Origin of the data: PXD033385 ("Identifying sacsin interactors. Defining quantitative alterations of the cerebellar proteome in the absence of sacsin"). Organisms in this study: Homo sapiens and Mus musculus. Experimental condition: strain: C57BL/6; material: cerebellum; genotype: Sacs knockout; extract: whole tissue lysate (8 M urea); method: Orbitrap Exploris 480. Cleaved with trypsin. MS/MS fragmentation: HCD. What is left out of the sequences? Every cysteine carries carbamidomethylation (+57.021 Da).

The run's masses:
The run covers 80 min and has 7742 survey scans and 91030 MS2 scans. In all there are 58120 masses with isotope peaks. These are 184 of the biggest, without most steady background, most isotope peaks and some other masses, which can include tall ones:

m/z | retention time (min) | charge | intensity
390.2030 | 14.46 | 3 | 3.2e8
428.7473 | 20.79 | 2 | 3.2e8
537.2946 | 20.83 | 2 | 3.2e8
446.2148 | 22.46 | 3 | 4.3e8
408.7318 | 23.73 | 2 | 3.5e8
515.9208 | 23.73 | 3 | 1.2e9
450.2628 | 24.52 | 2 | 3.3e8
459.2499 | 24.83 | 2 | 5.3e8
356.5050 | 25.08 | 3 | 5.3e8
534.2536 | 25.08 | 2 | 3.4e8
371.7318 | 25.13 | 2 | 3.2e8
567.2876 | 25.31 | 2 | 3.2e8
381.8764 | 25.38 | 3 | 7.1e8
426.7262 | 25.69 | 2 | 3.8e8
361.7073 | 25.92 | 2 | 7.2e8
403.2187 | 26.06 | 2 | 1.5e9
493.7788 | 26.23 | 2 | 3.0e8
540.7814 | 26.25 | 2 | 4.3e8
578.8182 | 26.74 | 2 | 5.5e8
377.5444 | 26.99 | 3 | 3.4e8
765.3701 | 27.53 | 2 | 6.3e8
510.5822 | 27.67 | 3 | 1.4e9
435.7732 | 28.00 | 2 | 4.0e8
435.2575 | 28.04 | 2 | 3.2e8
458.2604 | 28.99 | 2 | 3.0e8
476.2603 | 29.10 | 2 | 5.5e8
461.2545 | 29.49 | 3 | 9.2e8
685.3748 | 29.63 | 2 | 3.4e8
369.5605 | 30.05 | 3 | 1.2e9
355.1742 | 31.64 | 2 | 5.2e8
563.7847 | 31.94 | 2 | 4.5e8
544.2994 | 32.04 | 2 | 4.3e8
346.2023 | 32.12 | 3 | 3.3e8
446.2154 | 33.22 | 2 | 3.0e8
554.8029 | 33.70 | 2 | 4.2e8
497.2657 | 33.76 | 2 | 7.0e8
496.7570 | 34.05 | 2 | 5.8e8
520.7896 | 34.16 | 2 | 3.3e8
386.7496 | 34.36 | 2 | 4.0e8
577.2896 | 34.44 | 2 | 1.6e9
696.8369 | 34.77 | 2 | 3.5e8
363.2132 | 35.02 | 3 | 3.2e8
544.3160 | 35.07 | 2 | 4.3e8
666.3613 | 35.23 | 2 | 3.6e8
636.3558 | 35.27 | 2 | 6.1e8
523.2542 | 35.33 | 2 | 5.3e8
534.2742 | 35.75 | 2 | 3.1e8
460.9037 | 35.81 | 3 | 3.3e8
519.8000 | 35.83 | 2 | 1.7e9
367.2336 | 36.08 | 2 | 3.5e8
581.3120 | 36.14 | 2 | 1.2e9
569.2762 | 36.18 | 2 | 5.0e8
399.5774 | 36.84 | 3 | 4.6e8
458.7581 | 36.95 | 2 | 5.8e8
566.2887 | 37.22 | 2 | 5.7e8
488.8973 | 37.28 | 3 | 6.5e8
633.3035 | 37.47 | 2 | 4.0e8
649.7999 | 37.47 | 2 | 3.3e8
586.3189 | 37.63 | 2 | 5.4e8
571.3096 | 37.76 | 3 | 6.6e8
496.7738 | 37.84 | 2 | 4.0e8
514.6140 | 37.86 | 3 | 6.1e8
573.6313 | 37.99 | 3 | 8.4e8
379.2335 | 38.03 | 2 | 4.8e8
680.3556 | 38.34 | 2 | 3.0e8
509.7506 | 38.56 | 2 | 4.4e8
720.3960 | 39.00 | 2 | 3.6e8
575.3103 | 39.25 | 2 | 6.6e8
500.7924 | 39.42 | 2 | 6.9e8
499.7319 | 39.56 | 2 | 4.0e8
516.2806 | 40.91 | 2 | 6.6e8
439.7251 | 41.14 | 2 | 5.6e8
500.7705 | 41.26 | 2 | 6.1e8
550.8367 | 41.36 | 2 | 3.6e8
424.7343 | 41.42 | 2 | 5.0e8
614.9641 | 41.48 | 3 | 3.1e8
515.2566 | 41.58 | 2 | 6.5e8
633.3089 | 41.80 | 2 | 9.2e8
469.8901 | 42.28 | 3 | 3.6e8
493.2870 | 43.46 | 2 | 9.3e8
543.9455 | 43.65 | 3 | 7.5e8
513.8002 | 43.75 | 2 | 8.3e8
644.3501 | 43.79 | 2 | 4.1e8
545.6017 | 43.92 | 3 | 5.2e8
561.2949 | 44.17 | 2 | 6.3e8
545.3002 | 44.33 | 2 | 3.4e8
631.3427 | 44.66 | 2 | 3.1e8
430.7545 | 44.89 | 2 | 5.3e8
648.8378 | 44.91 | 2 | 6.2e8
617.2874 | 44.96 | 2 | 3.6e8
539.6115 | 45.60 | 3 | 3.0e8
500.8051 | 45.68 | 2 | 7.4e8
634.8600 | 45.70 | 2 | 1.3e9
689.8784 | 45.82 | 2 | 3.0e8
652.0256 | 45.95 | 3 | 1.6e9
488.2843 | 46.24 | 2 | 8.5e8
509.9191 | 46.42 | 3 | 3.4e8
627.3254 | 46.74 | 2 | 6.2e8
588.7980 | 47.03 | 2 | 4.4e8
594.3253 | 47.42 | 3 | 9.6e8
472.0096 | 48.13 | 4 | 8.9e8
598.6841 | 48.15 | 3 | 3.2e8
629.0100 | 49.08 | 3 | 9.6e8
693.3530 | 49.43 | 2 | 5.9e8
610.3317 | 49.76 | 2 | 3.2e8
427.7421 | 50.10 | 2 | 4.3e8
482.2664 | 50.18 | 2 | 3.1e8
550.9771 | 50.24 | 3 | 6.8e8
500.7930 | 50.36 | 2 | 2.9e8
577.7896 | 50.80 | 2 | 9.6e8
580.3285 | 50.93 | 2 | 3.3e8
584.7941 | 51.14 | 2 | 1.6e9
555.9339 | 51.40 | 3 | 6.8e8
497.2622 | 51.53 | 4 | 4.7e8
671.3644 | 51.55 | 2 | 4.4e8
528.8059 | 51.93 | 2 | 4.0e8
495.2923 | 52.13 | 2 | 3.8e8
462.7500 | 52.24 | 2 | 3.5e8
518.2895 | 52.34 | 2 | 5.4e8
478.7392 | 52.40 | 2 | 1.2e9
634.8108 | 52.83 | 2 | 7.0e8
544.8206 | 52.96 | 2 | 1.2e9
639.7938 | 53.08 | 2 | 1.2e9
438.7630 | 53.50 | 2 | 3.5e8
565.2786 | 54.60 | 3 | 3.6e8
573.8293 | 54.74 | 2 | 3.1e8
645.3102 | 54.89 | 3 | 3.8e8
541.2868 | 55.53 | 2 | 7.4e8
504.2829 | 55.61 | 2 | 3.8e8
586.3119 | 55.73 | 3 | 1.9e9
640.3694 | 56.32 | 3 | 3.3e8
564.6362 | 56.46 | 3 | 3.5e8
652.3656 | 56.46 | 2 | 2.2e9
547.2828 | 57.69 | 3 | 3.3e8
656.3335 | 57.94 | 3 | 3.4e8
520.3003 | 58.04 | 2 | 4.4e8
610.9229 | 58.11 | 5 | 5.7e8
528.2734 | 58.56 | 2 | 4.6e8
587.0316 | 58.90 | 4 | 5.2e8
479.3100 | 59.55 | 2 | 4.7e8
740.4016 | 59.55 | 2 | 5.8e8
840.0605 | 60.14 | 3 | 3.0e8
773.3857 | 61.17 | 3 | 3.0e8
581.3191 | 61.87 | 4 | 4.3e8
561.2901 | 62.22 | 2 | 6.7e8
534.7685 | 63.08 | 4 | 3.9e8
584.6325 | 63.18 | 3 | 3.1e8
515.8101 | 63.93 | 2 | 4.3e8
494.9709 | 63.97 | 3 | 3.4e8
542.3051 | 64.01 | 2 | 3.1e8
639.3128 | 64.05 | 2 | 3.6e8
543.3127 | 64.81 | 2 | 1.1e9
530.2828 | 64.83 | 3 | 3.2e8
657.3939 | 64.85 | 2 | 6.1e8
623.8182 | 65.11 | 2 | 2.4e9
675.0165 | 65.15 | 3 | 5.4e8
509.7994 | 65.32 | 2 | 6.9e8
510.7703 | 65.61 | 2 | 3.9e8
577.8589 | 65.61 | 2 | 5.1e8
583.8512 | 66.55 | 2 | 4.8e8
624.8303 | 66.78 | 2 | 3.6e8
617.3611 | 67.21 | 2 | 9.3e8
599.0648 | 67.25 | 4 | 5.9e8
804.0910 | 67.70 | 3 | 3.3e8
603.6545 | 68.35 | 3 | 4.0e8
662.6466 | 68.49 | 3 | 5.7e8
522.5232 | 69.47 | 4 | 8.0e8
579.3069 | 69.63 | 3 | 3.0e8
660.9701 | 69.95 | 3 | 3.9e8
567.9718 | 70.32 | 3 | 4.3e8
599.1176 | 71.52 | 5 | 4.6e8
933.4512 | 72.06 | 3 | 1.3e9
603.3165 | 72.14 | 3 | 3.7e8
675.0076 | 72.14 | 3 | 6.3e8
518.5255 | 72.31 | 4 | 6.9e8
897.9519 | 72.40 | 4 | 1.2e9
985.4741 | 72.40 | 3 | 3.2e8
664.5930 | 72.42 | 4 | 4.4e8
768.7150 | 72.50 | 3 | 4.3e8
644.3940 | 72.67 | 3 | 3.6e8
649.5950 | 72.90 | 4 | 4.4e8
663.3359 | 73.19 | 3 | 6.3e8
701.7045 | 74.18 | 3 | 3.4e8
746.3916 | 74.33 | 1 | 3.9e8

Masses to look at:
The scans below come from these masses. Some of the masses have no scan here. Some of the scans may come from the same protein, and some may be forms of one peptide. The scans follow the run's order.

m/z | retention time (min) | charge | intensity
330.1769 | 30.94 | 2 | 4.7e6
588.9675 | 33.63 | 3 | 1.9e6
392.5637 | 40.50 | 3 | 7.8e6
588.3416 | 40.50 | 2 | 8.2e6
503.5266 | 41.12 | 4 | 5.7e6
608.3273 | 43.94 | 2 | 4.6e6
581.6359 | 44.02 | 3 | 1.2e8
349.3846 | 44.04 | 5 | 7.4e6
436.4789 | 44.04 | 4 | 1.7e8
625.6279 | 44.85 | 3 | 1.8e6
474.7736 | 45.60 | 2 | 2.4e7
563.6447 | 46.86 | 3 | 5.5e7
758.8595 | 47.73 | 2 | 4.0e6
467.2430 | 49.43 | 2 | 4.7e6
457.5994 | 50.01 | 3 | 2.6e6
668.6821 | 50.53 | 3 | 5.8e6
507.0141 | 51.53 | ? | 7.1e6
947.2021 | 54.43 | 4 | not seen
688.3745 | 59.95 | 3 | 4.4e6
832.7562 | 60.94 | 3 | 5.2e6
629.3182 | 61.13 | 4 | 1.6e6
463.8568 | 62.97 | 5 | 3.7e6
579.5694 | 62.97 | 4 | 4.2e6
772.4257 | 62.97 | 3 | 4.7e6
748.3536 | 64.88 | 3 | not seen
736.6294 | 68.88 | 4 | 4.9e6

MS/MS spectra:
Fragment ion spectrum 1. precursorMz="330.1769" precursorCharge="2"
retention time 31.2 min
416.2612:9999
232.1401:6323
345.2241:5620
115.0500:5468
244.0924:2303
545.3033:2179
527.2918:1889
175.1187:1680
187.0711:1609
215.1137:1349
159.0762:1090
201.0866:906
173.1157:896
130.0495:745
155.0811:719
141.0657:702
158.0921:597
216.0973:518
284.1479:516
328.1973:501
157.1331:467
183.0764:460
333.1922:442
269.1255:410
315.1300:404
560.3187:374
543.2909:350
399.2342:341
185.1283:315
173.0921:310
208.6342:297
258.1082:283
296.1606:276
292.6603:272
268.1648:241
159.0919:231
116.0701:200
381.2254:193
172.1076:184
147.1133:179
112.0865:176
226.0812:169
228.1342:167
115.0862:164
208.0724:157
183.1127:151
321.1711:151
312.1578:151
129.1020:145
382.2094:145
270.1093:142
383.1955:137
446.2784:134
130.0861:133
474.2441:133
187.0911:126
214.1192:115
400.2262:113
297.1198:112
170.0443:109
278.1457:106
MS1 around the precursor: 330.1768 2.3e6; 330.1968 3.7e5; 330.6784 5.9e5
Fragment annotation: [(112.09, "imm. R-NH3"), (157.13, "internal-AL-CO"), (158.09, "y1-NH3"), (159.08, "a2"), (175.12, "y1"), (185.13, "internal-AL"), (187.07, "b2"), (208.63, "y4 2+"), (215.11, "y2-NH3"), (216.10, "a3"), (226.08, "b3-H2O"), (232.14, "y2"), (244.09, "b3"), (258.11, "internal-EGA"), (292.66, "y6-H2O 2+"), (297.12, "b4-H2O"), (315.13, "b4"), (321.17, "prec-H2O 2+"), (328.20, "y3-NH3"), (345.22, "y3"), (399.23, "y4-NH3"), (416.26, "y4")]
Top candidate: GEGALGR
Conf.: good, 95%
Source protein: Uncharacterized protein (Q3ULS9)

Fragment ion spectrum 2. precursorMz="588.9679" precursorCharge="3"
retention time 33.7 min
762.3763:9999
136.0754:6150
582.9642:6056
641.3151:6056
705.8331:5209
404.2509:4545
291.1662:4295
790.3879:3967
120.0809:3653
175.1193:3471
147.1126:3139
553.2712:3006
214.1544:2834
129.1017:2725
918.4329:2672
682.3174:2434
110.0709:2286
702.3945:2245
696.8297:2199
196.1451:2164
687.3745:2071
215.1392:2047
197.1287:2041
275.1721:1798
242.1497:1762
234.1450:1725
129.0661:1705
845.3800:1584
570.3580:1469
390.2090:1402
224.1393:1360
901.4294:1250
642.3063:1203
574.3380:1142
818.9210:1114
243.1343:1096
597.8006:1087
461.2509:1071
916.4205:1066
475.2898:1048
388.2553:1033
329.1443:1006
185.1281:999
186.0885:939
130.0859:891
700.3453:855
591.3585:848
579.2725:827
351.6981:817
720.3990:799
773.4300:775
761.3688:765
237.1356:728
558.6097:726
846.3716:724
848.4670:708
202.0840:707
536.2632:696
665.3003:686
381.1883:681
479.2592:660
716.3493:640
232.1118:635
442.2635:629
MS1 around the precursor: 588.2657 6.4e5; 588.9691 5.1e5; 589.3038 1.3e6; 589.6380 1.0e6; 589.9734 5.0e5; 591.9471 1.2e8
Fragment annotation: [(175.12, "y1"), (214.15, "a2"), (224.14, "b2-H2O"), (242.15, "b2"), (582.96, "prec-H2O 3+"), (597.80, "y10 2+"), (641.32, "y11 2+"), (696.83, "y12-H2O 2+"), (705.83, "y12 2+"), (762.38, "y13 2+"), (818.92, "y14 2+"), (848.47, "y7")]
Top candidate: QILESMQSDRTTISR
Conf.: firm, 99%
Source protein: Golgin subfamily A member 2 (Golga2, Q921M4)
Likely interfering peptide: FAQHGTFEYEYSQR/3 at m/z 588.26, with y3 390.21, y4 553.27, y5 682.32, y6 845.38

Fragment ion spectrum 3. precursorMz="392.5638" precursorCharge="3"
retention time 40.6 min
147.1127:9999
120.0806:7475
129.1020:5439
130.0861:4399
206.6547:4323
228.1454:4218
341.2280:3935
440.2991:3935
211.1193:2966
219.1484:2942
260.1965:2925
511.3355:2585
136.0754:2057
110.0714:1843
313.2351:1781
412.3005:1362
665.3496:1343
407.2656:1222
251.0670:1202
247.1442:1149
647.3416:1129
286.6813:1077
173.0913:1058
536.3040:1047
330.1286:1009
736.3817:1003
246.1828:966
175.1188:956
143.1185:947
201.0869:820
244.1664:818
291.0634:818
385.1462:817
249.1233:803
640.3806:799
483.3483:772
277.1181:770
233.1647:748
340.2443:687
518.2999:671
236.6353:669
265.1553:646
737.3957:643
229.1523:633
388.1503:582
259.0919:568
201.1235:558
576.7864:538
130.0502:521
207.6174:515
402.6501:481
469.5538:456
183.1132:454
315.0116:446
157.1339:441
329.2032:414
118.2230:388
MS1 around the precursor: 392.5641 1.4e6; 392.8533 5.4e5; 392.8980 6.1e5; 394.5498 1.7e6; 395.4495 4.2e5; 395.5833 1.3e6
Fragment annotation: [(120.08, "imm. F"), (129.10, "y1-H2O"), (130.09, "y1-NH3"), (147.11, "y1"), (173.09, "internal-AE-CO"), (201.09, "internal-AE"), (211.12, "b2-NH3"), (228.15, "b2"), (249.12, "internal-EF-CO"), (259.09, "internal-EE"), (260.20, "y2"), (277.12, "internal-EF"), (313.24, "a3"), (330.13, "internal-AEE"), (341.23, "b3"), (407.27, "y3"), (412.30, "a4"), (440.30, "b4"), (511.34, "b5"), (518.30, "y4-H2O"), (536.30, "y4"), (640.38, "b6"), (647.34, "y5-H2O"), (665.35, "y5"), (736.38, "y6")]
Top candidate: ARIVAEEFLK
Conf.: firm, 99%
Source protein: Actin-related protein 2/3 complex subunit 4 (Arpc4, P59999)

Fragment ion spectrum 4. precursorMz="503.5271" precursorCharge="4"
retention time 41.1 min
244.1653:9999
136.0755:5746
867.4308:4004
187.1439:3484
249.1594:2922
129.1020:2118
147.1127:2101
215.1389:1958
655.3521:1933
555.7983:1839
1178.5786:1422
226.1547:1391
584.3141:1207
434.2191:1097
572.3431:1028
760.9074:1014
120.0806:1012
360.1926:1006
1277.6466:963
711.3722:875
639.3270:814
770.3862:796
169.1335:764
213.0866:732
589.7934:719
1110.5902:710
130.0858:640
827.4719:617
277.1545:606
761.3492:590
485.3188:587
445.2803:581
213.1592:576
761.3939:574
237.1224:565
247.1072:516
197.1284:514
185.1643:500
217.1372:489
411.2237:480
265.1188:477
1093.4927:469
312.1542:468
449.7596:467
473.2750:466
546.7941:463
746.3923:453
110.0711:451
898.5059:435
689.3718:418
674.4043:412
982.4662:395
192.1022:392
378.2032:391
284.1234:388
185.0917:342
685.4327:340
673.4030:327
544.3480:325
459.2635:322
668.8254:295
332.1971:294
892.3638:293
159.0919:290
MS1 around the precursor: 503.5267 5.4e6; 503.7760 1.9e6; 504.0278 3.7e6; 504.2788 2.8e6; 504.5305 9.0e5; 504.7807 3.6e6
Fragment annotation: [(129.10, "y1-H2O"), (130.09, "y1-NH3"), (136.08, "imm. Y"), (147.11, "y1"), (169.13, "internal-LT(-18.01)-CO"), (185.09, "internal-PS"), (185.16, "internal-LV-CO"), (187.14, "internal-TL-CO"), (197.13, "internal-LT(-18.01)"), (213.09, "internal-DP"), (213.16, "internal-LV"), (215.14, "internal-TL"), (226.15, "y2-H2O"), (237.12, "internal-YT-CO"), (244.17, "y2"), (247.11, "internal-YT-H2O"), (249.16, "a2"), (265.12, "internal-YT"), (277.15, "b2"), (284.12, "internal-PDA"), (312.15, "internal-LT(-18.01)D"), (360.19, "b3-H2O"), (378.20, "b3"), (411.22, "internal-VLT(-18.01)D"), (449.76, "y8 2+"), (473.28, "b4-H2O"), (546.79, "y10-H2O 2+"), (555.80, "y10 2+"), (572.34, "b5-H2O"), (584.31, "internal-PSRKD"), (685.43, "b6-H2O"), (711.37, "y13 2+"), (760.91, "y14 2+"), (827.47, "y7"), (898.51, "y8"), (1110.59, "y10")]
Top candidate: LYTLVLT(-18.01)DPDAPSRKDPK
Conf.: fair, 65%
Alternatives: LYTLVLTD(-18.01)PDAPSRKDPK, speculative, 20%
Source protein: Phosphatidylethanolamine-binding protein 1 (Pebp1, P70296)

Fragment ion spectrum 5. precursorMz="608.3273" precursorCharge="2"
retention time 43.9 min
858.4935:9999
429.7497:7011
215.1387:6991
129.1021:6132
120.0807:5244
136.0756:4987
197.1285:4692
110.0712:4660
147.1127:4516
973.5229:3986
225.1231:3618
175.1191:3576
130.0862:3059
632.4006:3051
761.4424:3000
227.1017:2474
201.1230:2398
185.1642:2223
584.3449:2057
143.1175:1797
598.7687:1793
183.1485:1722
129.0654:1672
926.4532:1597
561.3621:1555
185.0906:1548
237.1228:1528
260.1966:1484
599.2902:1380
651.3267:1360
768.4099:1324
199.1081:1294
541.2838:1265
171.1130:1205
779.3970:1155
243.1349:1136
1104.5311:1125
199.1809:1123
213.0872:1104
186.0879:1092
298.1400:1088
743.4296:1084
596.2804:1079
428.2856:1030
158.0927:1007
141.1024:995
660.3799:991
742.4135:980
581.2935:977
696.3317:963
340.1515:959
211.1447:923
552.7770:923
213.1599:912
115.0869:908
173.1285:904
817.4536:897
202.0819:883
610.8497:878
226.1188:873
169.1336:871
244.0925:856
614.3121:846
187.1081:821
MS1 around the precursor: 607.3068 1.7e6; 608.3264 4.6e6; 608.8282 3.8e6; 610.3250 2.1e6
Fragment annotation: [(129.10, "y1-H2O"), (130.09, "y1-NH3"), (147.11, "y1"), (215.14, "a2"), (225.12, "b2-H2O"), (243.13, "b2"), (260.20, "y2"), (298.14, "internal-PEA"), (340.15, "b3-H2O"), (429.75, "y8 2+"), (561.36, "y5"), (632.40, "y6"), (743.43, "y7-H2O"), (761.44, "y7"), (858.49, "y8"), (973.52, "y9")]
Top candidate: ELDPEASTILK
Conf.: firm, 99%
Source protein: Protein unc-13 homolog C (Unc13c, Q8K0T7)

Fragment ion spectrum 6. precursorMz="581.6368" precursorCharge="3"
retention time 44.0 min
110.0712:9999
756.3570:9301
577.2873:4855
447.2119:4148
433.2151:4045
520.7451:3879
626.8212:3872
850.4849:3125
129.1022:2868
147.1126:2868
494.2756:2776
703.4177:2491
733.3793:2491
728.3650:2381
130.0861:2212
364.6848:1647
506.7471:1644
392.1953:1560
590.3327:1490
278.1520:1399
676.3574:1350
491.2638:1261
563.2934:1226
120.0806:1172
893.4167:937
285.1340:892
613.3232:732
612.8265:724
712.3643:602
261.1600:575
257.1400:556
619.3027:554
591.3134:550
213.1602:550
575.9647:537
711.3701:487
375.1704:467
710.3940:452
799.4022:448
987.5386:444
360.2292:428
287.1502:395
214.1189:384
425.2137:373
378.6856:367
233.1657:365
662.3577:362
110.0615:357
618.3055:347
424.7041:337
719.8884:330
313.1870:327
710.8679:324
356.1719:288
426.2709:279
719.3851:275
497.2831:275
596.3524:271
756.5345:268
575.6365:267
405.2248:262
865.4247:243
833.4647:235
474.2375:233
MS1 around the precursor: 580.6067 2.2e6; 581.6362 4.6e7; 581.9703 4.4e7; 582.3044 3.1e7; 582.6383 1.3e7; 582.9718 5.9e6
Fragment annotation: [(110.07, "imm. H"), (120.08, "imm. F"), (129.10, "y1-H2O"), (130.09, "y1-NH3"), (147.11, "y1"), (213.16, "internal-LV"), (214.12, "internal-VN"), (233.17, "internal-FL-CO"), (257.14, "internal-HF-CO"), (261.16, "internal-FL"), (278.15, "y2"), (285.13, "internal-HF"), (287.15, "b2-NH3"), (313.19, "internal-VVN"), (360.23, "internal-FLV"), (375.17, "y3-NH3"), (378.69, "b5 2+"), (392.20, "y3"), (405.22, "a3"), (426.27, "internal-LVVN"), (433.22, "b3"), (447.21, "b6 2+"), (474.24, "y4-NH3"), (491.26, "y4"), (494.28, "y8 2+"), (497.28, "internal-HFLV"), (520.75, "b7 2+"), (575.64, "prec-H2O 3+"), (575.96, "prec-NH3 3+"), (577.29, "b8 2+"), (590.33, "y5"), (618.31, "b9-NH3 2+"), (619.30, "b4"), (626.82, "b9 2+"), (676.36, "b10 2+"), (703.42, "y6"), (728.37, "a5"), (733.38, "b11 2+"), (756.36, "b5"), (833.46, "y7-NH3"), (850.48, "y7"), (865.42, "a6"), (893.42, "b6"), (987.54, "y8")]
Top candidate: FREWHHFLVVNMK
Conf.: firm, 99%
Source protein: Phosphatidylethanolamine-binding protein 1 (Pebp1, P70296)

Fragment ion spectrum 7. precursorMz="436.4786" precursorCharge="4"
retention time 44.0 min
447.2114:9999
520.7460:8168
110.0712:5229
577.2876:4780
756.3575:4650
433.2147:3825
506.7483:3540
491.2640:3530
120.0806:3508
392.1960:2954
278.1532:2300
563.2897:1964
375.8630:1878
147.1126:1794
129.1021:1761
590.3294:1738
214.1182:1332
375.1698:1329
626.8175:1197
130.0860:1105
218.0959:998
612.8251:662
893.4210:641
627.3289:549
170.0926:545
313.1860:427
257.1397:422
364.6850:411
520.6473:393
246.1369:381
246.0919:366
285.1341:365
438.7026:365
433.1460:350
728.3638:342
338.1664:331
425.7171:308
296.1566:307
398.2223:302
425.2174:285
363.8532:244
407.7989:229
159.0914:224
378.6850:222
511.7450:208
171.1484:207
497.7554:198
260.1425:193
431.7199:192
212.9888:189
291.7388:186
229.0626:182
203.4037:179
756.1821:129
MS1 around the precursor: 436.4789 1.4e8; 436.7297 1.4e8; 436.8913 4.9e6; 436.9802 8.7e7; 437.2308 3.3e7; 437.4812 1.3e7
The same neutral mass as scan 6, at another charge and at about the same time. Shared peaks include scan 6's b7 2+, b8 2+, b9 2+, y1, y2, y3, y4 and y5.
Fragment annotation: [(110.07, "imm. H"), (120.08, "imm. F"), (129.10, "y1-H2O"), (130.09, "y1-NH3"), (147.11, "y1"), (159.09, "imm. W"), (214.12, "internal-VN"), (218.10, "internal-NM-CO"), (246.09, "internal-NM"), (246.14, "y4 2+"), (257.14, "internal-HF-CO"), (260.14, "y2-H2O"), (278.15, "y2"), (285.13, "internal-HF"), (313.19, "internal-VVN"), (375.17, "y3-NH3"), (378.69, "b5 2+"), (392.20, "y3"), (433.21, "b3"), (438.70, "b6-NH3 2+"), (447.21, "b6 2+"), (491.26, "y4"), (511.75, "b7-H2O 2+"), (520.75, "b7 2+"), (577.29, "b8 2+"), (590.33, "y5"), (626.82, "b9 2+"), (728.36, "a5"), (756.36, "b5"), (893.42, "b6")]
Top candidate: FREWHHFLVVNMK
Conf.: firm, 99%
Source protein: Phosphatidylethanolamine-binding protein 1 (Pebp1, P70296)

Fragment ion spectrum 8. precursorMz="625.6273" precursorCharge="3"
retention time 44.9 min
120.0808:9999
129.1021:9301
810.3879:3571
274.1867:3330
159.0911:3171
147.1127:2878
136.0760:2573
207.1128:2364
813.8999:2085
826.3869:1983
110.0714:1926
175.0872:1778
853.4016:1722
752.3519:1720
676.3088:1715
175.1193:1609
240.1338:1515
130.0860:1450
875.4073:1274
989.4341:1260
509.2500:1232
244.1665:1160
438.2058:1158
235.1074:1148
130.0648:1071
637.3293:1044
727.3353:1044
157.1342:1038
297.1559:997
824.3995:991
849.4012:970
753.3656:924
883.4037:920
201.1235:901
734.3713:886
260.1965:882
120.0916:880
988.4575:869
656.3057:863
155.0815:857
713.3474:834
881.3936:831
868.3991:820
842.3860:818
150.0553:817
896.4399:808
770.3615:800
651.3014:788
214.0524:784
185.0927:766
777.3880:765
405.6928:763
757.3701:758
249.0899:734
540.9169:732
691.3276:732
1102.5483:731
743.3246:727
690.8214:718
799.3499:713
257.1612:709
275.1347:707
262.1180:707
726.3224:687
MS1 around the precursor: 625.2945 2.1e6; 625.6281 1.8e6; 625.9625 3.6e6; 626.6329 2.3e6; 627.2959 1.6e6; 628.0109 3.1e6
Fragment annotation: [(120.08, "imm. F"), (175.12, "y1"), (185.09, "b2-CH4SO"), (249.09, "b2"), (257.16, "y2-NH3"), (274.19, "y2"), (438.21, "b7 2+"), (637.33, "y5"), (752.35, "y6"), (757.37, "y12 2+"), (813.90, "y13 2+"), (842.39, "b14-NH3 2+"), (853.40, "y7"), (875.41, "b7")]
Top candidate: TM(+15.99)LERNNFTDFTDVR
Conf.: firm, 99%
Source protein: Adenosine 5'-monophosphoramidase HINT3 (Hint3, Q9CPS6)

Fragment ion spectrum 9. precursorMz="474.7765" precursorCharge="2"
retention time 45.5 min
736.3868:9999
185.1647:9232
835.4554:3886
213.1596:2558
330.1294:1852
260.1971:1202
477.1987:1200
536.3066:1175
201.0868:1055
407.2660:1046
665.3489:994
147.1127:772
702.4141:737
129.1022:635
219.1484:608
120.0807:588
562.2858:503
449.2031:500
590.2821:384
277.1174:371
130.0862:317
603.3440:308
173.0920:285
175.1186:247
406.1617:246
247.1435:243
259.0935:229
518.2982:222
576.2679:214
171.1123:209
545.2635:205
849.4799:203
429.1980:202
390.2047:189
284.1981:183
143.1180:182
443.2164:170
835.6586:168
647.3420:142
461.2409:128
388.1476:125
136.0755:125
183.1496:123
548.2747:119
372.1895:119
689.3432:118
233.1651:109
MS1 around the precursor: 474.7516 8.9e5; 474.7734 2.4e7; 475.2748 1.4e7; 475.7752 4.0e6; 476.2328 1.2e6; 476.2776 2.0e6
Relative to scan 3, the neutral mass is about 227.13 Da lighter. The peaks in common include scan 3's y1, y2, y3, y4, y5 and y6. Moved by the same mass: scan 3's b5 to 284.20 (b3 here).
Fragment annotation: [(120.08, "imm. F"), (129.10, "y1-H2O"), (130.09, "y1-NH3"), (143.12, "internal-VA-CO"), (147.11, "y1"), (171.11, "internal-VA"), (173.09, "internal-AE-CO"), (185.16, "a2"), (201.09, "internal-AE"), (213.16, "b2"), (259.09, "internal-EE"), (260.20, "y2"), (277.12, "internal-EF"), (284.20, "b3"), (330.13, "internal-AEE"), (372.19, "internal-EFL-H2O"), (388.15, "internal-EEF-H2O"), (390.20, "internal-EFL"), (406.16, "internal-EEF"), (407.27, "y3"), (429.20, "internal-VAEE"), (477.20, "internal-AEEF"), (518.30, "y4-H2O"), (536.31, "y4"), (647.34, "y5-H2O"), (665.35, "y5"), (689.34, "b6"), (736.39, "y6"), (835.46, "y7")]
Top candidate: IVAEEFLK
Conf.: good, 90%
Source protein: Actin-related protein 2/3 complex subunit 4 (Arpc4, P59999)

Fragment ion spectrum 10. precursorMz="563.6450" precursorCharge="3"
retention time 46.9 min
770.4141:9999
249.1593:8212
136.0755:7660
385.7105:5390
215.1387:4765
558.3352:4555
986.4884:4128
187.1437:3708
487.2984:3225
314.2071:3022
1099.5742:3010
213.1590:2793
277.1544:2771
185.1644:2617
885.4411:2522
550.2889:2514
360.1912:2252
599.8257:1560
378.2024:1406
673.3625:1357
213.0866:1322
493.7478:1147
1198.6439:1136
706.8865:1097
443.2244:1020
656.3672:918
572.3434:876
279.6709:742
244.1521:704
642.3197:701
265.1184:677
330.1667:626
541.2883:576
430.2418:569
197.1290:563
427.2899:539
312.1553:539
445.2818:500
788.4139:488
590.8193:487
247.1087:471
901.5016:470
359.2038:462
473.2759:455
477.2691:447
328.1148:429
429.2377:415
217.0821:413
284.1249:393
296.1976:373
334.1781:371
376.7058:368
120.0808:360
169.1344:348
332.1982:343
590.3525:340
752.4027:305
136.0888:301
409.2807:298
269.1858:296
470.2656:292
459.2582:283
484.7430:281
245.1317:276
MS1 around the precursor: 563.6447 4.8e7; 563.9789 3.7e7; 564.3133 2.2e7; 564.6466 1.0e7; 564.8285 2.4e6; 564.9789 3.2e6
Fragment annotation: [(136.08, "imm. Y"), (185.16, "internal-LV-CO"), (187.14, "internal-TL-CO"), (197.13, "internal-TL-H2O"), (213.09, "internal-DP"), (213.16, "internal-LV"), (215.14, "internal-TL"), (217.08, "internal-TD"), (244.15, "y4 2+"), (247.11, "internal-YT-H2O"), (249.16, "a2"), (265.12, "internal-YT"), (277.15, "b2"), (279.67, "y5 2+"), (284.12, "internal-PDA"), (296.20, "internal-TLV-H2O"), (312.16, "internal-LTD-H2O"), (314.21, "internal-TLV"), (328.11, "internal-DPD"), (330.17, "internal-LTD"), (360.19, "b3-H2O"), (376.71, "y7-H2O 2+"), (378.20, "b3"), (385.71, "y7 2+"), (427.29, "internal-TLVL"), (443.22, "y8 2+"), (473.28, "b4-H2O"), (477.27, "internal-YTLV"), (484.74, "y9-H2O 2+"), (487.30, "y4"), (493.75, "y9 2+"), (541.29, "y10-H2O 2+"), (550.29, "y10 2+"), (558.34, "y5"), (572.34, "b5-H2O"), (590.35, "b5"), (590.82, "y11-H2O 2+"), (599.83, "y11 2+"), (656.37, "y12 2+"), (673.36, "y6"), (706.89, "y13 2+"), (752.40, "y7-H2O"), (770.41, "y7"), (788.41, "y14 2+"), (885.44, "y8"), (901.50, "b8-H2O"), (986.49, "y9"), (1099.57, "y10"), (1198.64, "y11")]
Top candidate: LYTLVLTDPDAPSRK
Conf.: firm, 99%
Source protein: Phosphatidylethanolamine-binding protein 1 (Pebp1, P70296)

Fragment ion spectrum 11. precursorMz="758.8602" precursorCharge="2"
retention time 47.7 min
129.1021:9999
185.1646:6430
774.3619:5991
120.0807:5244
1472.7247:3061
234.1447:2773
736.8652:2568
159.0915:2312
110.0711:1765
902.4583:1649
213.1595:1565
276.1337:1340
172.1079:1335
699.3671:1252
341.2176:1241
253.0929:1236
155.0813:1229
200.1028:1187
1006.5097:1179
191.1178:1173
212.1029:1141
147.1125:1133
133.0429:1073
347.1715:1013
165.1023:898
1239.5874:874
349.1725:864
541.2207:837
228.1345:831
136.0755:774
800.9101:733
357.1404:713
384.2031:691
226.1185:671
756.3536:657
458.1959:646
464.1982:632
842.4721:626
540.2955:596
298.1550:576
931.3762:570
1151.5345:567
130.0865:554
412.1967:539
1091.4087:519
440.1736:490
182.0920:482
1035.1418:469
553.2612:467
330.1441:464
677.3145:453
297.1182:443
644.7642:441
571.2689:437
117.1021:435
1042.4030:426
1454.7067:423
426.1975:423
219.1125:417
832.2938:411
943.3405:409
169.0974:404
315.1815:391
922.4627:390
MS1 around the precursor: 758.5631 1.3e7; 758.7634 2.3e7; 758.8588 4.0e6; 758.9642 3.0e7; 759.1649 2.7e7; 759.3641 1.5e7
Fragment annotation: [(110.07, "imm. H"), (129.10, "y1-H2O"), (130.09, "y1-NH3"), (147.11, "y1"), (253.09, "b2"), (1151.53, "y11")]
Top candidate: DHIEMVESMVAAGK
Conf.: tentative, 60%
Source protein: Adenosine 5'-monophosphoramidase HINT3 (Hint3, Q9CPS6), if the peptide is right

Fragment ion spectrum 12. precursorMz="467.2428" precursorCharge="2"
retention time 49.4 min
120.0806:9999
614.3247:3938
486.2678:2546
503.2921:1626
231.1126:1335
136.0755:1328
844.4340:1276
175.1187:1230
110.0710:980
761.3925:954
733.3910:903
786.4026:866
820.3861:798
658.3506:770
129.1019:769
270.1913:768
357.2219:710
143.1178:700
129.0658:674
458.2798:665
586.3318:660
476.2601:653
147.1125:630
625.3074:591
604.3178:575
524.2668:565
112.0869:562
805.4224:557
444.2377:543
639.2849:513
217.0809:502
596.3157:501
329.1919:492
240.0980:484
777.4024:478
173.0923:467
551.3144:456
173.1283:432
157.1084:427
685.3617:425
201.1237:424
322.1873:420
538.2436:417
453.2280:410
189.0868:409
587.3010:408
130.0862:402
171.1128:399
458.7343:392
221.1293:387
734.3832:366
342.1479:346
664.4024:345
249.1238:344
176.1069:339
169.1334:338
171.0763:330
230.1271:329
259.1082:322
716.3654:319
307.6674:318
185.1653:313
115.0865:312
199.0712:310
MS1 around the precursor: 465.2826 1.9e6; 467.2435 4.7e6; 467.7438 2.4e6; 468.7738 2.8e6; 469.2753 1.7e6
Fragment annotation: [(112.09, "imm. R-NH3"), (120.08, "imm. F"), (129.07, "b2"), (157.11, "y1-H2O"), (175.12, "y1"), (329.19, "y3"), (458.73, "prec-NH3 2+"), (476.26, "y4"), (805.42, "y7"), (844.43, "y8-H2O")]
Top candidate: AGSELFGPR
Conf.: tentative, 40%
Alternatives: AGACNTVIK, speculative, 10%
Source protein: Cullin-9 (Cul9, Q80TT8), if the peptide is right
Likely interfering peptide: RISEQFTAM(+15.99)FR/3 at m/z 467.90, with b2 270.19, y2 322.19, b3 357.22, b4 486.27, b5 614.32, b6 761.39

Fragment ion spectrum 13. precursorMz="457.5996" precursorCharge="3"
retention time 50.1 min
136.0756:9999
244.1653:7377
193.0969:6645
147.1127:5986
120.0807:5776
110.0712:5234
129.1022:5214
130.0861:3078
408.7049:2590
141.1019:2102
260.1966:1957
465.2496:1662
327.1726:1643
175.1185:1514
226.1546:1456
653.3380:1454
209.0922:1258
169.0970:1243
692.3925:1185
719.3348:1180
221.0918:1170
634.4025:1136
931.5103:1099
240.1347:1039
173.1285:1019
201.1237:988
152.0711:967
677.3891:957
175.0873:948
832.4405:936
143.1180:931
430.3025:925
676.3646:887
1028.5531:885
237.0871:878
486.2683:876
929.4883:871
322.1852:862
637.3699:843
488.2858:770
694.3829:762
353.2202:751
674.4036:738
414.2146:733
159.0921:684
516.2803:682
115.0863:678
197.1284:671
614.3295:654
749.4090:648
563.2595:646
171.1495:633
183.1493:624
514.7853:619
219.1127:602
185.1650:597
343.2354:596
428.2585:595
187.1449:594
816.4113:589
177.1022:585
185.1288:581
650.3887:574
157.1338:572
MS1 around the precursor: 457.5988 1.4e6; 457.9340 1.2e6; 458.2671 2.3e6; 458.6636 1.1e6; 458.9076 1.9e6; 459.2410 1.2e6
Fragment annotation: [(110.07, "imm. H"), (129.10, "y1-H2O"), (130.09, "y1-NH3"), (136.08, "imm. Y"), (141.10, "a2"), (147.11, "y1"), (157.13, "internal-AL-CO"), (169.10, "b2"), (185.13, "internal-AL"), (197.13, "internal-VP"), (226.15, "y2-H2O"), (240.13, "b3"), (244.17, "y2"), (327.17, "b6 2+"), (343.24, "y3"), (353.22, "b4"), (408.70, "b7 2+"), (414.21, "internal-LYH"), (428.26, "y7 2+"), (465.25, "b8 2+"), (488.29, "a5"), (514.79, "b9 2+"), (516.28, "b5"), (637.37, "y11 2+"), (653.34, "b6"), (816.41, "b7"), (929.49, "b8"), (1028.55, "b9")]
Top candidate: PAALYHYLVVPK
Conf.: firm, 99%
Source protein: Adenosine 5'-monophosphoramidase HINT3 (Hint3, Q9CPS6)

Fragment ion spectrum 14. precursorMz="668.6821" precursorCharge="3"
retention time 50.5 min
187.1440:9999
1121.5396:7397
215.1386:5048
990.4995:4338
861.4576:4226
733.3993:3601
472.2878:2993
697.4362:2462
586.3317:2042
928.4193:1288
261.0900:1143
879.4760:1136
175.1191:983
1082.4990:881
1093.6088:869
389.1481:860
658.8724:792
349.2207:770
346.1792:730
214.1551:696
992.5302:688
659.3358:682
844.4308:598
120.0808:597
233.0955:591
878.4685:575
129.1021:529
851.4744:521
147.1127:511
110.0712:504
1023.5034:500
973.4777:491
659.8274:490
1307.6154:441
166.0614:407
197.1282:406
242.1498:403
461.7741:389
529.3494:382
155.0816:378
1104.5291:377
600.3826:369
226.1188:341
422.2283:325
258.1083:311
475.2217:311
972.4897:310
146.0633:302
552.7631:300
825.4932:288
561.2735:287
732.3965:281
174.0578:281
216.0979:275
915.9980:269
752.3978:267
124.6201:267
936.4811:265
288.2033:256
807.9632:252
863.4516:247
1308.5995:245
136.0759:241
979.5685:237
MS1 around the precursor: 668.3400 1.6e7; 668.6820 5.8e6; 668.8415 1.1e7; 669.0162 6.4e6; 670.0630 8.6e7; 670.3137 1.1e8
Fragment annotation: [(146.06, "a1"), (174.06, "b1"), (175.12, "y1"), (349.22, "y7 2+"), (461.77, "y10 2+"), (529.35, "y5"), (600.38, "y6"), (697.44, "y7"), (807.96, "y17 2+"), (825.49, "y9"), (851.47, "y18 2+"), (916.00, "y19 2+"), (928.42, "b8"), (979.57, "y11"), (1082.50, "b10"), (1307.62, "b13")]
Top candidate: (+42.01)-MESGPRVEPGPGAPAAVLAR
Conf.: good, 90%
Source protein: MAP7 domain-containing protein 1 (Map7d1, A2AJI0)
Likely interfering peptide: TIMEQFNPSLR/2 at m/z 668.34, with b2 215.14, y2 288.20, b3 346.18, y4 472.29, b4 475.22, y5 586.33, y6 733.40, y7 861.46, y8 990.50, y9 1121.54

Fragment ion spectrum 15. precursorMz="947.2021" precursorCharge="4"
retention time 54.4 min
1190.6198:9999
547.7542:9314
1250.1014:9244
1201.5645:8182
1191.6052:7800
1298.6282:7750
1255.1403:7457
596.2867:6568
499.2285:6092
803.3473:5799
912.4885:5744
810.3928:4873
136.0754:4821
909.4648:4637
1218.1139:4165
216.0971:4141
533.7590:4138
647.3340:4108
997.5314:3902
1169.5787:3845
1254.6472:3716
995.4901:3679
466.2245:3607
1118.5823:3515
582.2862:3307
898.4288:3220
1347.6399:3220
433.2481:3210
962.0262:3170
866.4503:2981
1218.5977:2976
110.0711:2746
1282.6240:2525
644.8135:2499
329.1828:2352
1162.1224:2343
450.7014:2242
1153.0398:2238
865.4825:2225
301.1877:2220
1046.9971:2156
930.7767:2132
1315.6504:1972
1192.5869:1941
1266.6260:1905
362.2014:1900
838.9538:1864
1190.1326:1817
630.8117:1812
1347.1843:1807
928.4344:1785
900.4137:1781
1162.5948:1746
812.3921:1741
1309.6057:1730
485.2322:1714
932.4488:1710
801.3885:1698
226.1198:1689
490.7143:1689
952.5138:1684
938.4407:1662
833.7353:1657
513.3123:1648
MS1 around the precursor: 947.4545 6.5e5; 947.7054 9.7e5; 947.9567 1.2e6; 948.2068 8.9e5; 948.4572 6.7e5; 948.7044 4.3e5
Fragment annotation: none made
Top candidate: unidentified

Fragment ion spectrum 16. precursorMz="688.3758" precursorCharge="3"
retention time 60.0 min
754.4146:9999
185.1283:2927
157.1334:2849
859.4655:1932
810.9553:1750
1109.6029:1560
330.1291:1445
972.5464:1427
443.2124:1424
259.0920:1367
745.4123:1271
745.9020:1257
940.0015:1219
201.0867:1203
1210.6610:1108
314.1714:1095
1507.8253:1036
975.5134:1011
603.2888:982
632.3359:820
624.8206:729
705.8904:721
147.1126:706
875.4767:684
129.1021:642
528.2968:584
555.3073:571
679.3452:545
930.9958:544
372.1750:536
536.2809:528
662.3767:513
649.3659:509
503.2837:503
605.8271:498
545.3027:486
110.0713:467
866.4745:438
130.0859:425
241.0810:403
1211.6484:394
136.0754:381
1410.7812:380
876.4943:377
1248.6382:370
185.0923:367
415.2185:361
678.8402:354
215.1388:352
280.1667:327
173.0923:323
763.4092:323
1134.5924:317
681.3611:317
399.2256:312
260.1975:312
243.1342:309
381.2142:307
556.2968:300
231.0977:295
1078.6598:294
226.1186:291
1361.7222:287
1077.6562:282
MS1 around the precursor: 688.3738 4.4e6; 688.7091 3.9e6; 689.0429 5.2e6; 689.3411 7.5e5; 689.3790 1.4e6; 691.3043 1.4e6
Fragment annotation: [(110.07, "imm. H"), (129.10, "y1-H2O"), (130.09, "y1-NH3"), (147.11, "y1"), (157.13, "a2"), (173.09, "internal-AE-CO"), (185.09, "internal-PS"), (185.13, "b2"), (201.09, "internal-AE"), (215.14, "internal-LT"), (231.10, "internal-EE-CO"), (241.08, "internal-EE-H2O"), (243.13, "internal-EL"), (259.09, "internal-EE"), (260.20, "y2"), (314.17, "b3"), (330.13, "internal-AEE"), (372.18, "internal-EEL"), (399.23, "internal-PSLT"), (415.22, "a4"), (443.21, "b4"), (536.28, "internal-PSLTH"), (545.30, "y5"), (555.31, "y10 2+"), (556.30, "b5"), (605.83, "y11 2+"), (632.34, "y6"), (649.37, "internal-PSLTHL"), (662.38, "y12 2+"), (705.89, "y13 2+"), (745.41, "y7"), (745.90, "y14-NH3 2+"), (754.41, "y14 2+"), (810.96, "y15 2+"), (859.47, "y8"), (866.47, "y16-H2O 2+"), (875.48, "y16 2+"), (931.00, "y17-H2O 2+"), (940.00, "y17 2+"), (972.55, "y9"), (975.51, "y18 2+"), (1109.60, "y10"), (1210.66, "y11"), (1410.78, "y13"), (1507.83, "y14")]
Top candidate: LAEELPSLTHLNLSGNNLK
Conf.: firm, 99%
Source protein: Acidic leucine-rich nuclear phosphoprotein 32 family member B (Anp32b, Q9EST5)

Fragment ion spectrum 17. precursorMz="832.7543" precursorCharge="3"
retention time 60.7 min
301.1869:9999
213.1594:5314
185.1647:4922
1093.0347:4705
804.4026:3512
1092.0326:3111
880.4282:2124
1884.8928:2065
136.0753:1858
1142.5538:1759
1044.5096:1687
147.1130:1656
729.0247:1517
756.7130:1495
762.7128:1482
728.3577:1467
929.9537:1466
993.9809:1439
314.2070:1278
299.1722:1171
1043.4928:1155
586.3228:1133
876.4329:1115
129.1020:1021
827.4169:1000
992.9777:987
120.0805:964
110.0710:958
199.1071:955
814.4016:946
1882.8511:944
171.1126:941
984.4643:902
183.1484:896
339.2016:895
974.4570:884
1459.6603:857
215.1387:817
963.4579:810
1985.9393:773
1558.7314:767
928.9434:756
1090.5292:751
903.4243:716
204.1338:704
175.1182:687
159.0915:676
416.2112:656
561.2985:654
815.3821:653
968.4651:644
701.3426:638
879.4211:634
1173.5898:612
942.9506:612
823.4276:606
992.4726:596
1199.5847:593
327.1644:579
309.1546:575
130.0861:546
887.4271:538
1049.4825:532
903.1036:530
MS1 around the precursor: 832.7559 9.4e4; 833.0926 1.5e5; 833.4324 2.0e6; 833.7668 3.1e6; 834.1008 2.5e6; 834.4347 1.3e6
Fragment annotation: [(129.10, "y1-H2O"), (130.09, "y1-NH3"), (147.11, "y1"), (159.09, "imm. W"), (171.11, "internal-GL"), (185.16, "a2"), (199.11, "internal-TP"), (204.13, "y2"), (213.16, "b2"), (215.14, "internal-LT"), (301.19, "y3"), (309.15, "internal-PTQ-H2O"), (314.21, "b3"), (327.16, "internal-PTQ"), (416.21, "y4"), (586.32, "y6"), (701.34, "y7"), (728.36, "y20 3+"), (879.42, "y16 2+"), (887.43, "y8"), (928.94, "y17 2+"), (974.46, "y9"), (984.46, "y18-NH3 2+"), (992.98, "y18 2+"), (1043.49, "y19 2+"), (1092.03, "y20 2+"), (1142.55, "y21 2+")]
Top candidate: VLTPTQVM(+15.99)NRPS(-18.01)SISWDGLDPGK
Conf.: tentative, 40%
Alternatives: VLTPTQVM(+15.99)NRPSS(-18.01)ISWDGLDPGK, tentative, 40%
Source protein: Phosphatidylethanolamine-binding protein 1 (Pebp1, P70296), if the peptide is right

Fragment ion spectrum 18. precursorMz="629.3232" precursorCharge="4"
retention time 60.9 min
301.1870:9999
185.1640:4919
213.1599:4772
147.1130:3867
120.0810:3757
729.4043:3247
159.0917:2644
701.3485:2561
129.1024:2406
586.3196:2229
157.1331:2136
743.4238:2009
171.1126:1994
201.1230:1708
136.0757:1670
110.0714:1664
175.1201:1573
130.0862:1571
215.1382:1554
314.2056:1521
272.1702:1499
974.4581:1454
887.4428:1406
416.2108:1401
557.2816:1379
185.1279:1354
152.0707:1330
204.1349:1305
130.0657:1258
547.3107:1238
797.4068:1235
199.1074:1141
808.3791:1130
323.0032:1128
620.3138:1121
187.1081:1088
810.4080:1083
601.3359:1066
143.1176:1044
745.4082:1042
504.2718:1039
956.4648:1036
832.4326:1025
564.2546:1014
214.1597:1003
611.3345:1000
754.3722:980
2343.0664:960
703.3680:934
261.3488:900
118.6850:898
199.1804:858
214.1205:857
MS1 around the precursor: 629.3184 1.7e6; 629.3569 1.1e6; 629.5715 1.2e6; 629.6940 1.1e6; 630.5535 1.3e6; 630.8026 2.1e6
Fragment annotation: [(129.10, "y1-H2O"), (130.09, "y1-NH3"), (143.12, "internal-GL-CO"), (147.11, "y1"), (159.09, "imm. W"), (171.11, "internal-GL"), (185.16, "a2"), (187.11, "y2-NH3"), (199.11, "internal-TP"), (201.12, "internal-SI"), (204.13, "y2"), (213.16, "b2"), (215.14, "internal-LT"), (301.19, "y3"), (314.21, "b3"), (416.21, "y4"), (586.32, "y6"), (701.35, "y7"), (974.46, "y9")]
Top candidate: VLTPTQVM(+15.99)NRPSSISWDGLDPGK
Conf.: good, 90%
Source protein: Phosphatidylethanolamine-binding protein 1 (Pebp1, P70296)

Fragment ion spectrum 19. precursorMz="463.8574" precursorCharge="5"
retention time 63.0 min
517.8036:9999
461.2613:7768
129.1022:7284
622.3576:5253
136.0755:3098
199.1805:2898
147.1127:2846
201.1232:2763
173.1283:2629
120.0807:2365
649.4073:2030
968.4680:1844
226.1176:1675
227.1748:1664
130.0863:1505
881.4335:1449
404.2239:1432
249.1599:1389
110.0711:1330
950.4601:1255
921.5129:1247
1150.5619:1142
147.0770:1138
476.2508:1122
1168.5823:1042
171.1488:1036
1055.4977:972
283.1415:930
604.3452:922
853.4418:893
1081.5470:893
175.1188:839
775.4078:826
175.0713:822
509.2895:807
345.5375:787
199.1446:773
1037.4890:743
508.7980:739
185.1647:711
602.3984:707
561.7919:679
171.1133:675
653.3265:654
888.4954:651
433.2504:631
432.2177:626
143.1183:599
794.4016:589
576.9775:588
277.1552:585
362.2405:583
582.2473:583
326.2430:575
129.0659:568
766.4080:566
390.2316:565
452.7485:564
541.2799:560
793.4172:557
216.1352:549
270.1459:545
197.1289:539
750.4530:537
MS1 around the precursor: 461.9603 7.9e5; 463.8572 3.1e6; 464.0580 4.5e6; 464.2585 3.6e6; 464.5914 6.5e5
Fragment annotation: [(110.07, "imm. H"), (129.10, "y1-H2O"), (130.09, "y1-NH3"), (136.08, "imm. Y"), (143.12, "internal-LG-CO"), (147.08, "internal-SS-CO"), (147.11, "y1"), (171.11, "internal-LG"), (173.13, "a2"), (175.07, "internal-SS"), (199.18, "internal-IL-CO"), (201.12, "b2"), (216.14, "internal-SK"), (227.17, "internal-IL"), (270.15, "b3-H2O"), (345.54, "y9 3+"), (362.24, "y3"), (452.75, "y8-NH3 2+"), (461.26, "y8 2+"), (476.25, "internal-KPYS"), (508.80, "y9-H2O 2+"), (509.29, "y9-NH3 2+"), (517.80, "y9 2+"), (541.28, "b10 2+"), (576.98, "y15 3+"), (604.35, "y5-H2O"), (622.36, "y5"), (750.45, "y6"), (853.44, "b8"), (921.51, "y8"), (1081.55, "b10"), (1168.58, "b11")]
Top candidate: LSSSIVHEIDSILGNKPYSKK
Conf.: firm, 99%
Source protein: Voltage-gated potassium channel subunit beta-2 (Kcnab2, P62482)

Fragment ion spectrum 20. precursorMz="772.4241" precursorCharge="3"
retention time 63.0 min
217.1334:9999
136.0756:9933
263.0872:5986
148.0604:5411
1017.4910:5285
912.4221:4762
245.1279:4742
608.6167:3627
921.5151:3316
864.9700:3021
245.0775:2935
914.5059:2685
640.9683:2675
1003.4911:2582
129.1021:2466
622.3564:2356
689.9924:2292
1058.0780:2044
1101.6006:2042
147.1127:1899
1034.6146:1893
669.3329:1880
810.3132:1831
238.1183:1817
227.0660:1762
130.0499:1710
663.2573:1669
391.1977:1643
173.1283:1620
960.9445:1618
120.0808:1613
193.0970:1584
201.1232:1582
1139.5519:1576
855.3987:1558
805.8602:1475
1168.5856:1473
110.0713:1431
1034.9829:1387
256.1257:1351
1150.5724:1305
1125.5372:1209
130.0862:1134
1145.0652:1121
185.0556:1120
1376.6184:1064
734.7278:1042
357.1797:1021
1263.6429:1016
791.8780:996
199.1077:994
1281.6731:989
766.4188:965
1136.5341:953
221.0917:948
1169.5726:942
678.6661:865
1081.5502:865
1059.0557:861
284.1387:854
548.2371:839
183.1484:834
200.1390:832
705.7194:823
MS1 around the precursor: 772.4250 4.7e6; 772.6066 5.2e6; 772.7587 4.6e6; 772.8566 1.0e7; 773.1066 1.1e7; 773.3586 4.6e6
Same neutral mass as scan 19, in a different charge state and at about the same time. Recurring here: scan 19's b2, b10, b11, y1, y5 and y8.
Fragment annotation: [(110.07, "imm. H"), (129.10, "y1-H2O"), (130.09, "y1-NH3"), (136.08, "imm. Y"), (147.11, "y1"), (173.13, "a2"), (201.12, "b2"), (357.18, "b4-H2O"), (622.36, "y5"), (705.72, "y19 3+"), (734.73, "y20 3+"), (766.42, "prec-H2O 3+"), (864.97, "y15 2+"), (914.51, "y16 2+"), (921.52, "y8"), (1034.61, "y9"), (1058.08, "y19 2+"), (1081.55, "b10"), (1101.60, "y20 2+"), (1150.57, "b11-H2O"), (1168.59, "b11"), (1281.67, "b12")]
Top candidate: LSSSIVHEIDSILGNKPYSKK
Conf.: firm, 99%
Source protein: Voltage-gated potassium channel subunit beta-2 (Kcnab2, P62482)

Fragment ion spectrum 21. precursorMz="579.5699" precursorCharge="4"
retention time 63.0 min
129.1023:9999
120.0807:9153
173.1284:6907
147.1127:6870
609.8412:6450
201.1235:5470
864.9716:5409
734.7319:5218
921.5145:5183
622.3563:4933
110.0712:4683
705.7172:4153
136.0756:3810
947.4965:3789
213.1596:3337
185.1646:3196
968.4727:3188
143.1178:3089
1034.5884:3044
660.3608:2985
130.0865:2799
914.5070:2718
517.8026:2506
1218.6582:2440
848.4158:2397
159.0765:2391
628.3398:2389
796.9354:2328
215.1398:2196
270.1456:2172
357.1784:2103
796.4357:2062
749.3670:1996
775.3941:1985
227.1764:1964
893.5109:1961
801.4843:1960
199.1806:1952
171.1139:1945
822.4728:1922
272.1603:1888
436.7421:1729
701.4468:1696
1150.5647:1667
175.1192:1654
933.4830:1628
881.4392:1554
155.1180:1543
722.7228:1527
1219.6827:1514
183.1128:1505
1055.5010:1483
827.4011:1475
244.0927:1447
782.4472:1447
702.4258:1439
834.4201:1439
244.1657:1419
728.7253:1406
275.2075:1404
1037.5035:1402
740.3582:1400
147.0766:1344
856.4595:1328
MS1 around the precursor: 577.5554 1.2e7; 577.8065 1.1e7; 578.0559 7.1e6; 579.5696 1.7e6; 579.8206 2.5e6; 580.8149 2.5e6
Same neutral mass as scan 20, in a different charge state and at about the same time. Shared peaks include scan 20's b2, y1, y5, y8, y15 2+, y16 2+, y19 3+ and y20 3+.
Fragment annotation: [(110.07, "imm. H"), (129.10, "y1-H2O"), (130.09, "y1-NH3"), (136.08, "imm. Y"), (143.12, "internal-LG-CO"), (147.11, "y1"), (171.11, "internal-LG"), (173.13, "a2"), (183.11, "b2-H2O"), (185.16, "internal-IV-CO"), (199.18, "internal-IL-CO"), (201.12, "b2"), (213.16, "internal-IV"), (227.18, "internal-IL"), (270.15, "b3-H2O"), (275.21, "y2"), (357.18, "b4-H2O"), (517.80, "y9 2+"), (622.36, "y5"), (705.72, "y19 3+"), (734.73, "y20 3+"), (796.44, "y14 2+"), (796.94, "y14 2+ 13C"), (856.46, "y15-NH3 2+"), (864.97, "y15 2+"), (914.51, "y16 2+"), (921.51, "y8"), (1034.59, "y9"), (1150.56, "b11-H2O")]
Top candidate: LSSSIVHEIDSILGNKPYSKK
Conf.: firm, 99%
Source protein: Voltage-gated potassium channel subunit beta-2 (Kcnab2, P62482)

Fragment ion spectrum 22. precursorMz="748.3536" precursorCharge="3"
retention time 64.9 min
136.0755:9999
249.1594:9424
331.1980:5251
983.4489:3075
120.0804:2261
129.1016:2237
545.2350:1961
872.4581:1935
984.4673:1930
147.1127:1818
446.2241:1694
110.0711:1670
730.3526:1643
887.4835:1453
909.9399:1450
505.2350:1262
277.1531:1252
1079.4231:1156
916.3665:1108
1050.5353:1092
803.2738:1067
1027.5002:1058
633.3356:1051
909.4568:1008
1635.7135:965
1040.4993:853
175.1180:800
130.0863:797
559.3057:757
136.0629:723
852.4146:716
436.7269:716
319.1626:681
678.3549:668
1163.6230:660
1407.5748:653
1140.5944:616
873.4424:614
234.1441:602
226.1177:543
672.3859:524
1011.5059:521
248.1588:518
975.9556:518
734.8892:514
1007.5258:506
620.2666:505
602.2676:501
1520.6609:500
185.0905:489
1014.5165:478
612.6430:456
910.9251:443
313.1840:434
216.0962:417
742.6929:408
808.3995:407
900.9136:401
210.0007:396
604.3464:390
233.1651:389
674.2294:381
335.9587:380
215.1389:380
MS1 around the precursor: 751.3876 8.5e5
Fragment annotation: [(110.07, "imm. H"), (120.08, "imm. F"), (129.10, "y1-H2O"), (130.09, "y1-NH3"), (136.08, "imm. Y"), (147.11, "y1"), (185.09, "internal-PS"), (216.10, "internal-SQ"), (234.14, "y2"), (249.16, "a2"), (277.15, "b2"), (313.18, "y3-H2O"), (331.20, "y3"), (446.22, "y4"), (559.31, "y5"), (672.39, "y6"), (852.41, "y14 2+"), (887.48, "y8"), (900.91, "y15-H2O 2+"), (983.45, "y16 2+"), (1050.54, "y9"), (1079.42, "b8"), (1163.62, "y10")]
Top candidate: YIFDNCHELYSQLIDPSK as its M+1 isotope
Conf.: firm, 99%
Source protein: Protein unc-13 homolog C (Unc13c, Q8K0T7)

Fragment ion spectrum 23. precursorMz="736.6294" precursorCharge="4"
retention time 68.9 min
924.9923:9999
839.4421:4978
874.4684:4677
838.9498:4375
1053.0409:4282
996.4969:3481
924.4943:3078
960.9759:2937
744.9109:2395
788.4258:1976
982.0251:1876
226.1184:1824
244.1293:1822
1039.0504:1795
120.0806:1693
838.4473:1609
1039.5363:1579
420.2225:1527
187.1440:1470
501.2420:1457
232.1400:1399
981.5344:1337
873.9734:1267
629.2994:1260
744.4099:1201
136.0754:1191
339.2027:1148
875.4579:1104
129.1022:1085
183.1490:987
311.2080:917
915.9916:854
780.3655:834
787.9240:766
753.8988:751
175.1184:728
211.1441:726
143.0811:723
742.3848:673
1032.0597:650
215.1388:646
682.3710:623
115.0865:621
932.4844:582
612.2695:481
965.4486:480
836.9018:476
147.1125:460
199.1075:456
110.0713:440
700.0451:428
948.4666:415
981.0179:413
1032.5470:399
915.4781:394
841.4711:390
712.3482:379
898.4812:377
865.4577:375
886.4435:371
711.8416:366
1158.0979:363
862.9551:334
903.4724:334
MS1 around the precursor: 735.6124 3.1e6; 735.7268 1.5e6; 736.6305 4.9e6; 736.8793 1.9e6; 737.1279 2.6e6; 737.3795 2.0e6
Fragment annotation: [(120.08, "imm. F"), (175.12, "y1"), (183.15, "internal-LP-CO"), (187.14, "internal-LT-CO"), (211.14, "internal-LP"), (215.14, "internal-LT"), (232.14, "y2"), (339.20, "internal-PLQ"), (420.22, "y8 2+"), (501.24, "y5"), (612.27, "y6-NH3"), (629.30, "y6"), (742.38, "y7"), (838.95, "b14 2+"), (839.44, "y8"), (873.97, "y16-H2O 2+"), (903.47, "b15 2+"), (924.49, "y17-H2O 2+"), (960.98, "b16 2+"), (965.45, "b8"), (981.02, "y18-H2O 2+"), (981.53, "y18-NH3 2+"), (996.50, "b17 2+"), (1053.04, "b18 2+"), (1158.10, "b20 2+")]
Top candidate: LRSFSMQDLTLIRDEDALPLQGPDGR
Conf.: good, 90%
Source protein: Receptor expression-enhancing protein 2 (Reep2, Q8VCD6)

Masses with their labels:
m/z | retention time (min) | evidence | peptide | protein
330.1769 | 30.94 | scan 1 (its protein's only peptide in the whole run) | GEGALGR | Uncharacterized protein (Q3ULS9) (rests on one peptide)
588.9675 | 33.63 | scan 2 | QILESMQSDRTTISR | Golga2
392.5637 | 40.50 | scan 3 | ARIVAEEFLK | Arpc4
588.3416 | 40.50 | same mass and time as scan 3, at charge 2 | ARIVAEEFLK | Arpc4
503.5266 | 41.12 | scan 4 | LYTLVLT(-18.01)DPDAPSRKDPK (site uncertain) | Pebp1
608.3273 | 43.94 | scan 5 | ELDPEASTILK | Unc13c
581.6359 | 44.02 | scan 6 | FREWHHFLVVNMK | Pebp1
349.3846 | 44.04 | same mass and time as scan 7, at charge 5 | FREWHHFLVVNMK | Pebp1
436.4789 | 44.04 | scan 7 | FREWHHFLVVNMK | Pebp1
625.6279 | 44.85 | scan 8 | TM(+15.99)LERNNFTDFTDVR | Hint3
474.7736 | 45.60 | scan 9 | IVAEEFLK | Arpc4
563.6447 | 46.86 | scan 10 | LYTLVLTDPDAPSRK | Pebp1
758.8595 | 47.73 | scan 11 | DHIEMVESMVAAGK (uncertain) | Hint3, if the peptide is right
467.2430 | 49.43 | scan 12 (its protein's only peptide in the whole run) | AGSELFGPR (only a guess) | Cul9, if the peptide is right (rests on one peptide)
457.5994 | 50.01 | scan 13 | PAALYHYLVVPK | Hint3
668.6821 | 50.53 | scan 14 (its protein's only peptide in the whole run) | (+42.01)-MESGPRVEPGPGAPAAVLAR | Map7d1 (rests on one peptide)
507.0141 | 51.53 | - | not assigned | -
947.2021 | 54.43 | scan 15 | not assigned | -
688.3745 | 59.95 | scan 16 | LAEELPSLTHLNLSGNNLK | Anp32b
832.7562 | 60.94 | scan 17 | VLTPTQVM(+15.99)NRPS(-18.01)SISWDGLDPGK (only a guess) | Pebp1, if the peptide is right
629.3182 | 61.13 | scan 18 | VLTPTQVM(+15.99)NRPSSISWDGLDPGK | Pebp1
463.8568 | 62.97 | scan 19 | LSSSIVHEIDSILGNKPYSKK | Kcnab2
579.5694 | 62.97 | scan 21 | LSSSIVHEIDSILGNKPYSKK | Kcnab2
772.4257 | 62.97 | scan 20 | LSSSIVHEIDSILGNKPYSKK | Kcnab2
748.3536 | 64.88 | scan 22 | YIFDNCHELYSQLIDPSK as its M+1 isotope | Unc13c
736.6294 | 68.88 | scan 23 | LRSFSMQDLTLIRDEDALPLQGPDGR | Reep2

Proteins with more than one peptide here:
- Scans 3 and 9: 2 peptides of Actin-related protein 2/3 complex subunit 4 (Arpc4, P59999). These scans cover residues 157-166 of its 168 residues.
- Scans 4, 6, 7, 10 and 18: 4 peptides of Phosphatidylethanolamine-binding protein 1 (Pebp1, P70296). These scans cover residues 40-93 of its 187 residues. Scan 17 may belong here too.
- Scans 5 and 22: 2 peptides of Protein unc-13 homolog C (Unc13c, Q8K0T7). These scans cover residues 1552-1569 and 1815-1825 of its 2210 residues.
- Scans 8 and 13: 2 peptides of Adenosine 5'-monophosphoramidase HINT3 (Hint3, Q9CPS6). These scans cover residues 62-73 and 99-113 of its 165 residues. Scan 11 may belong here too.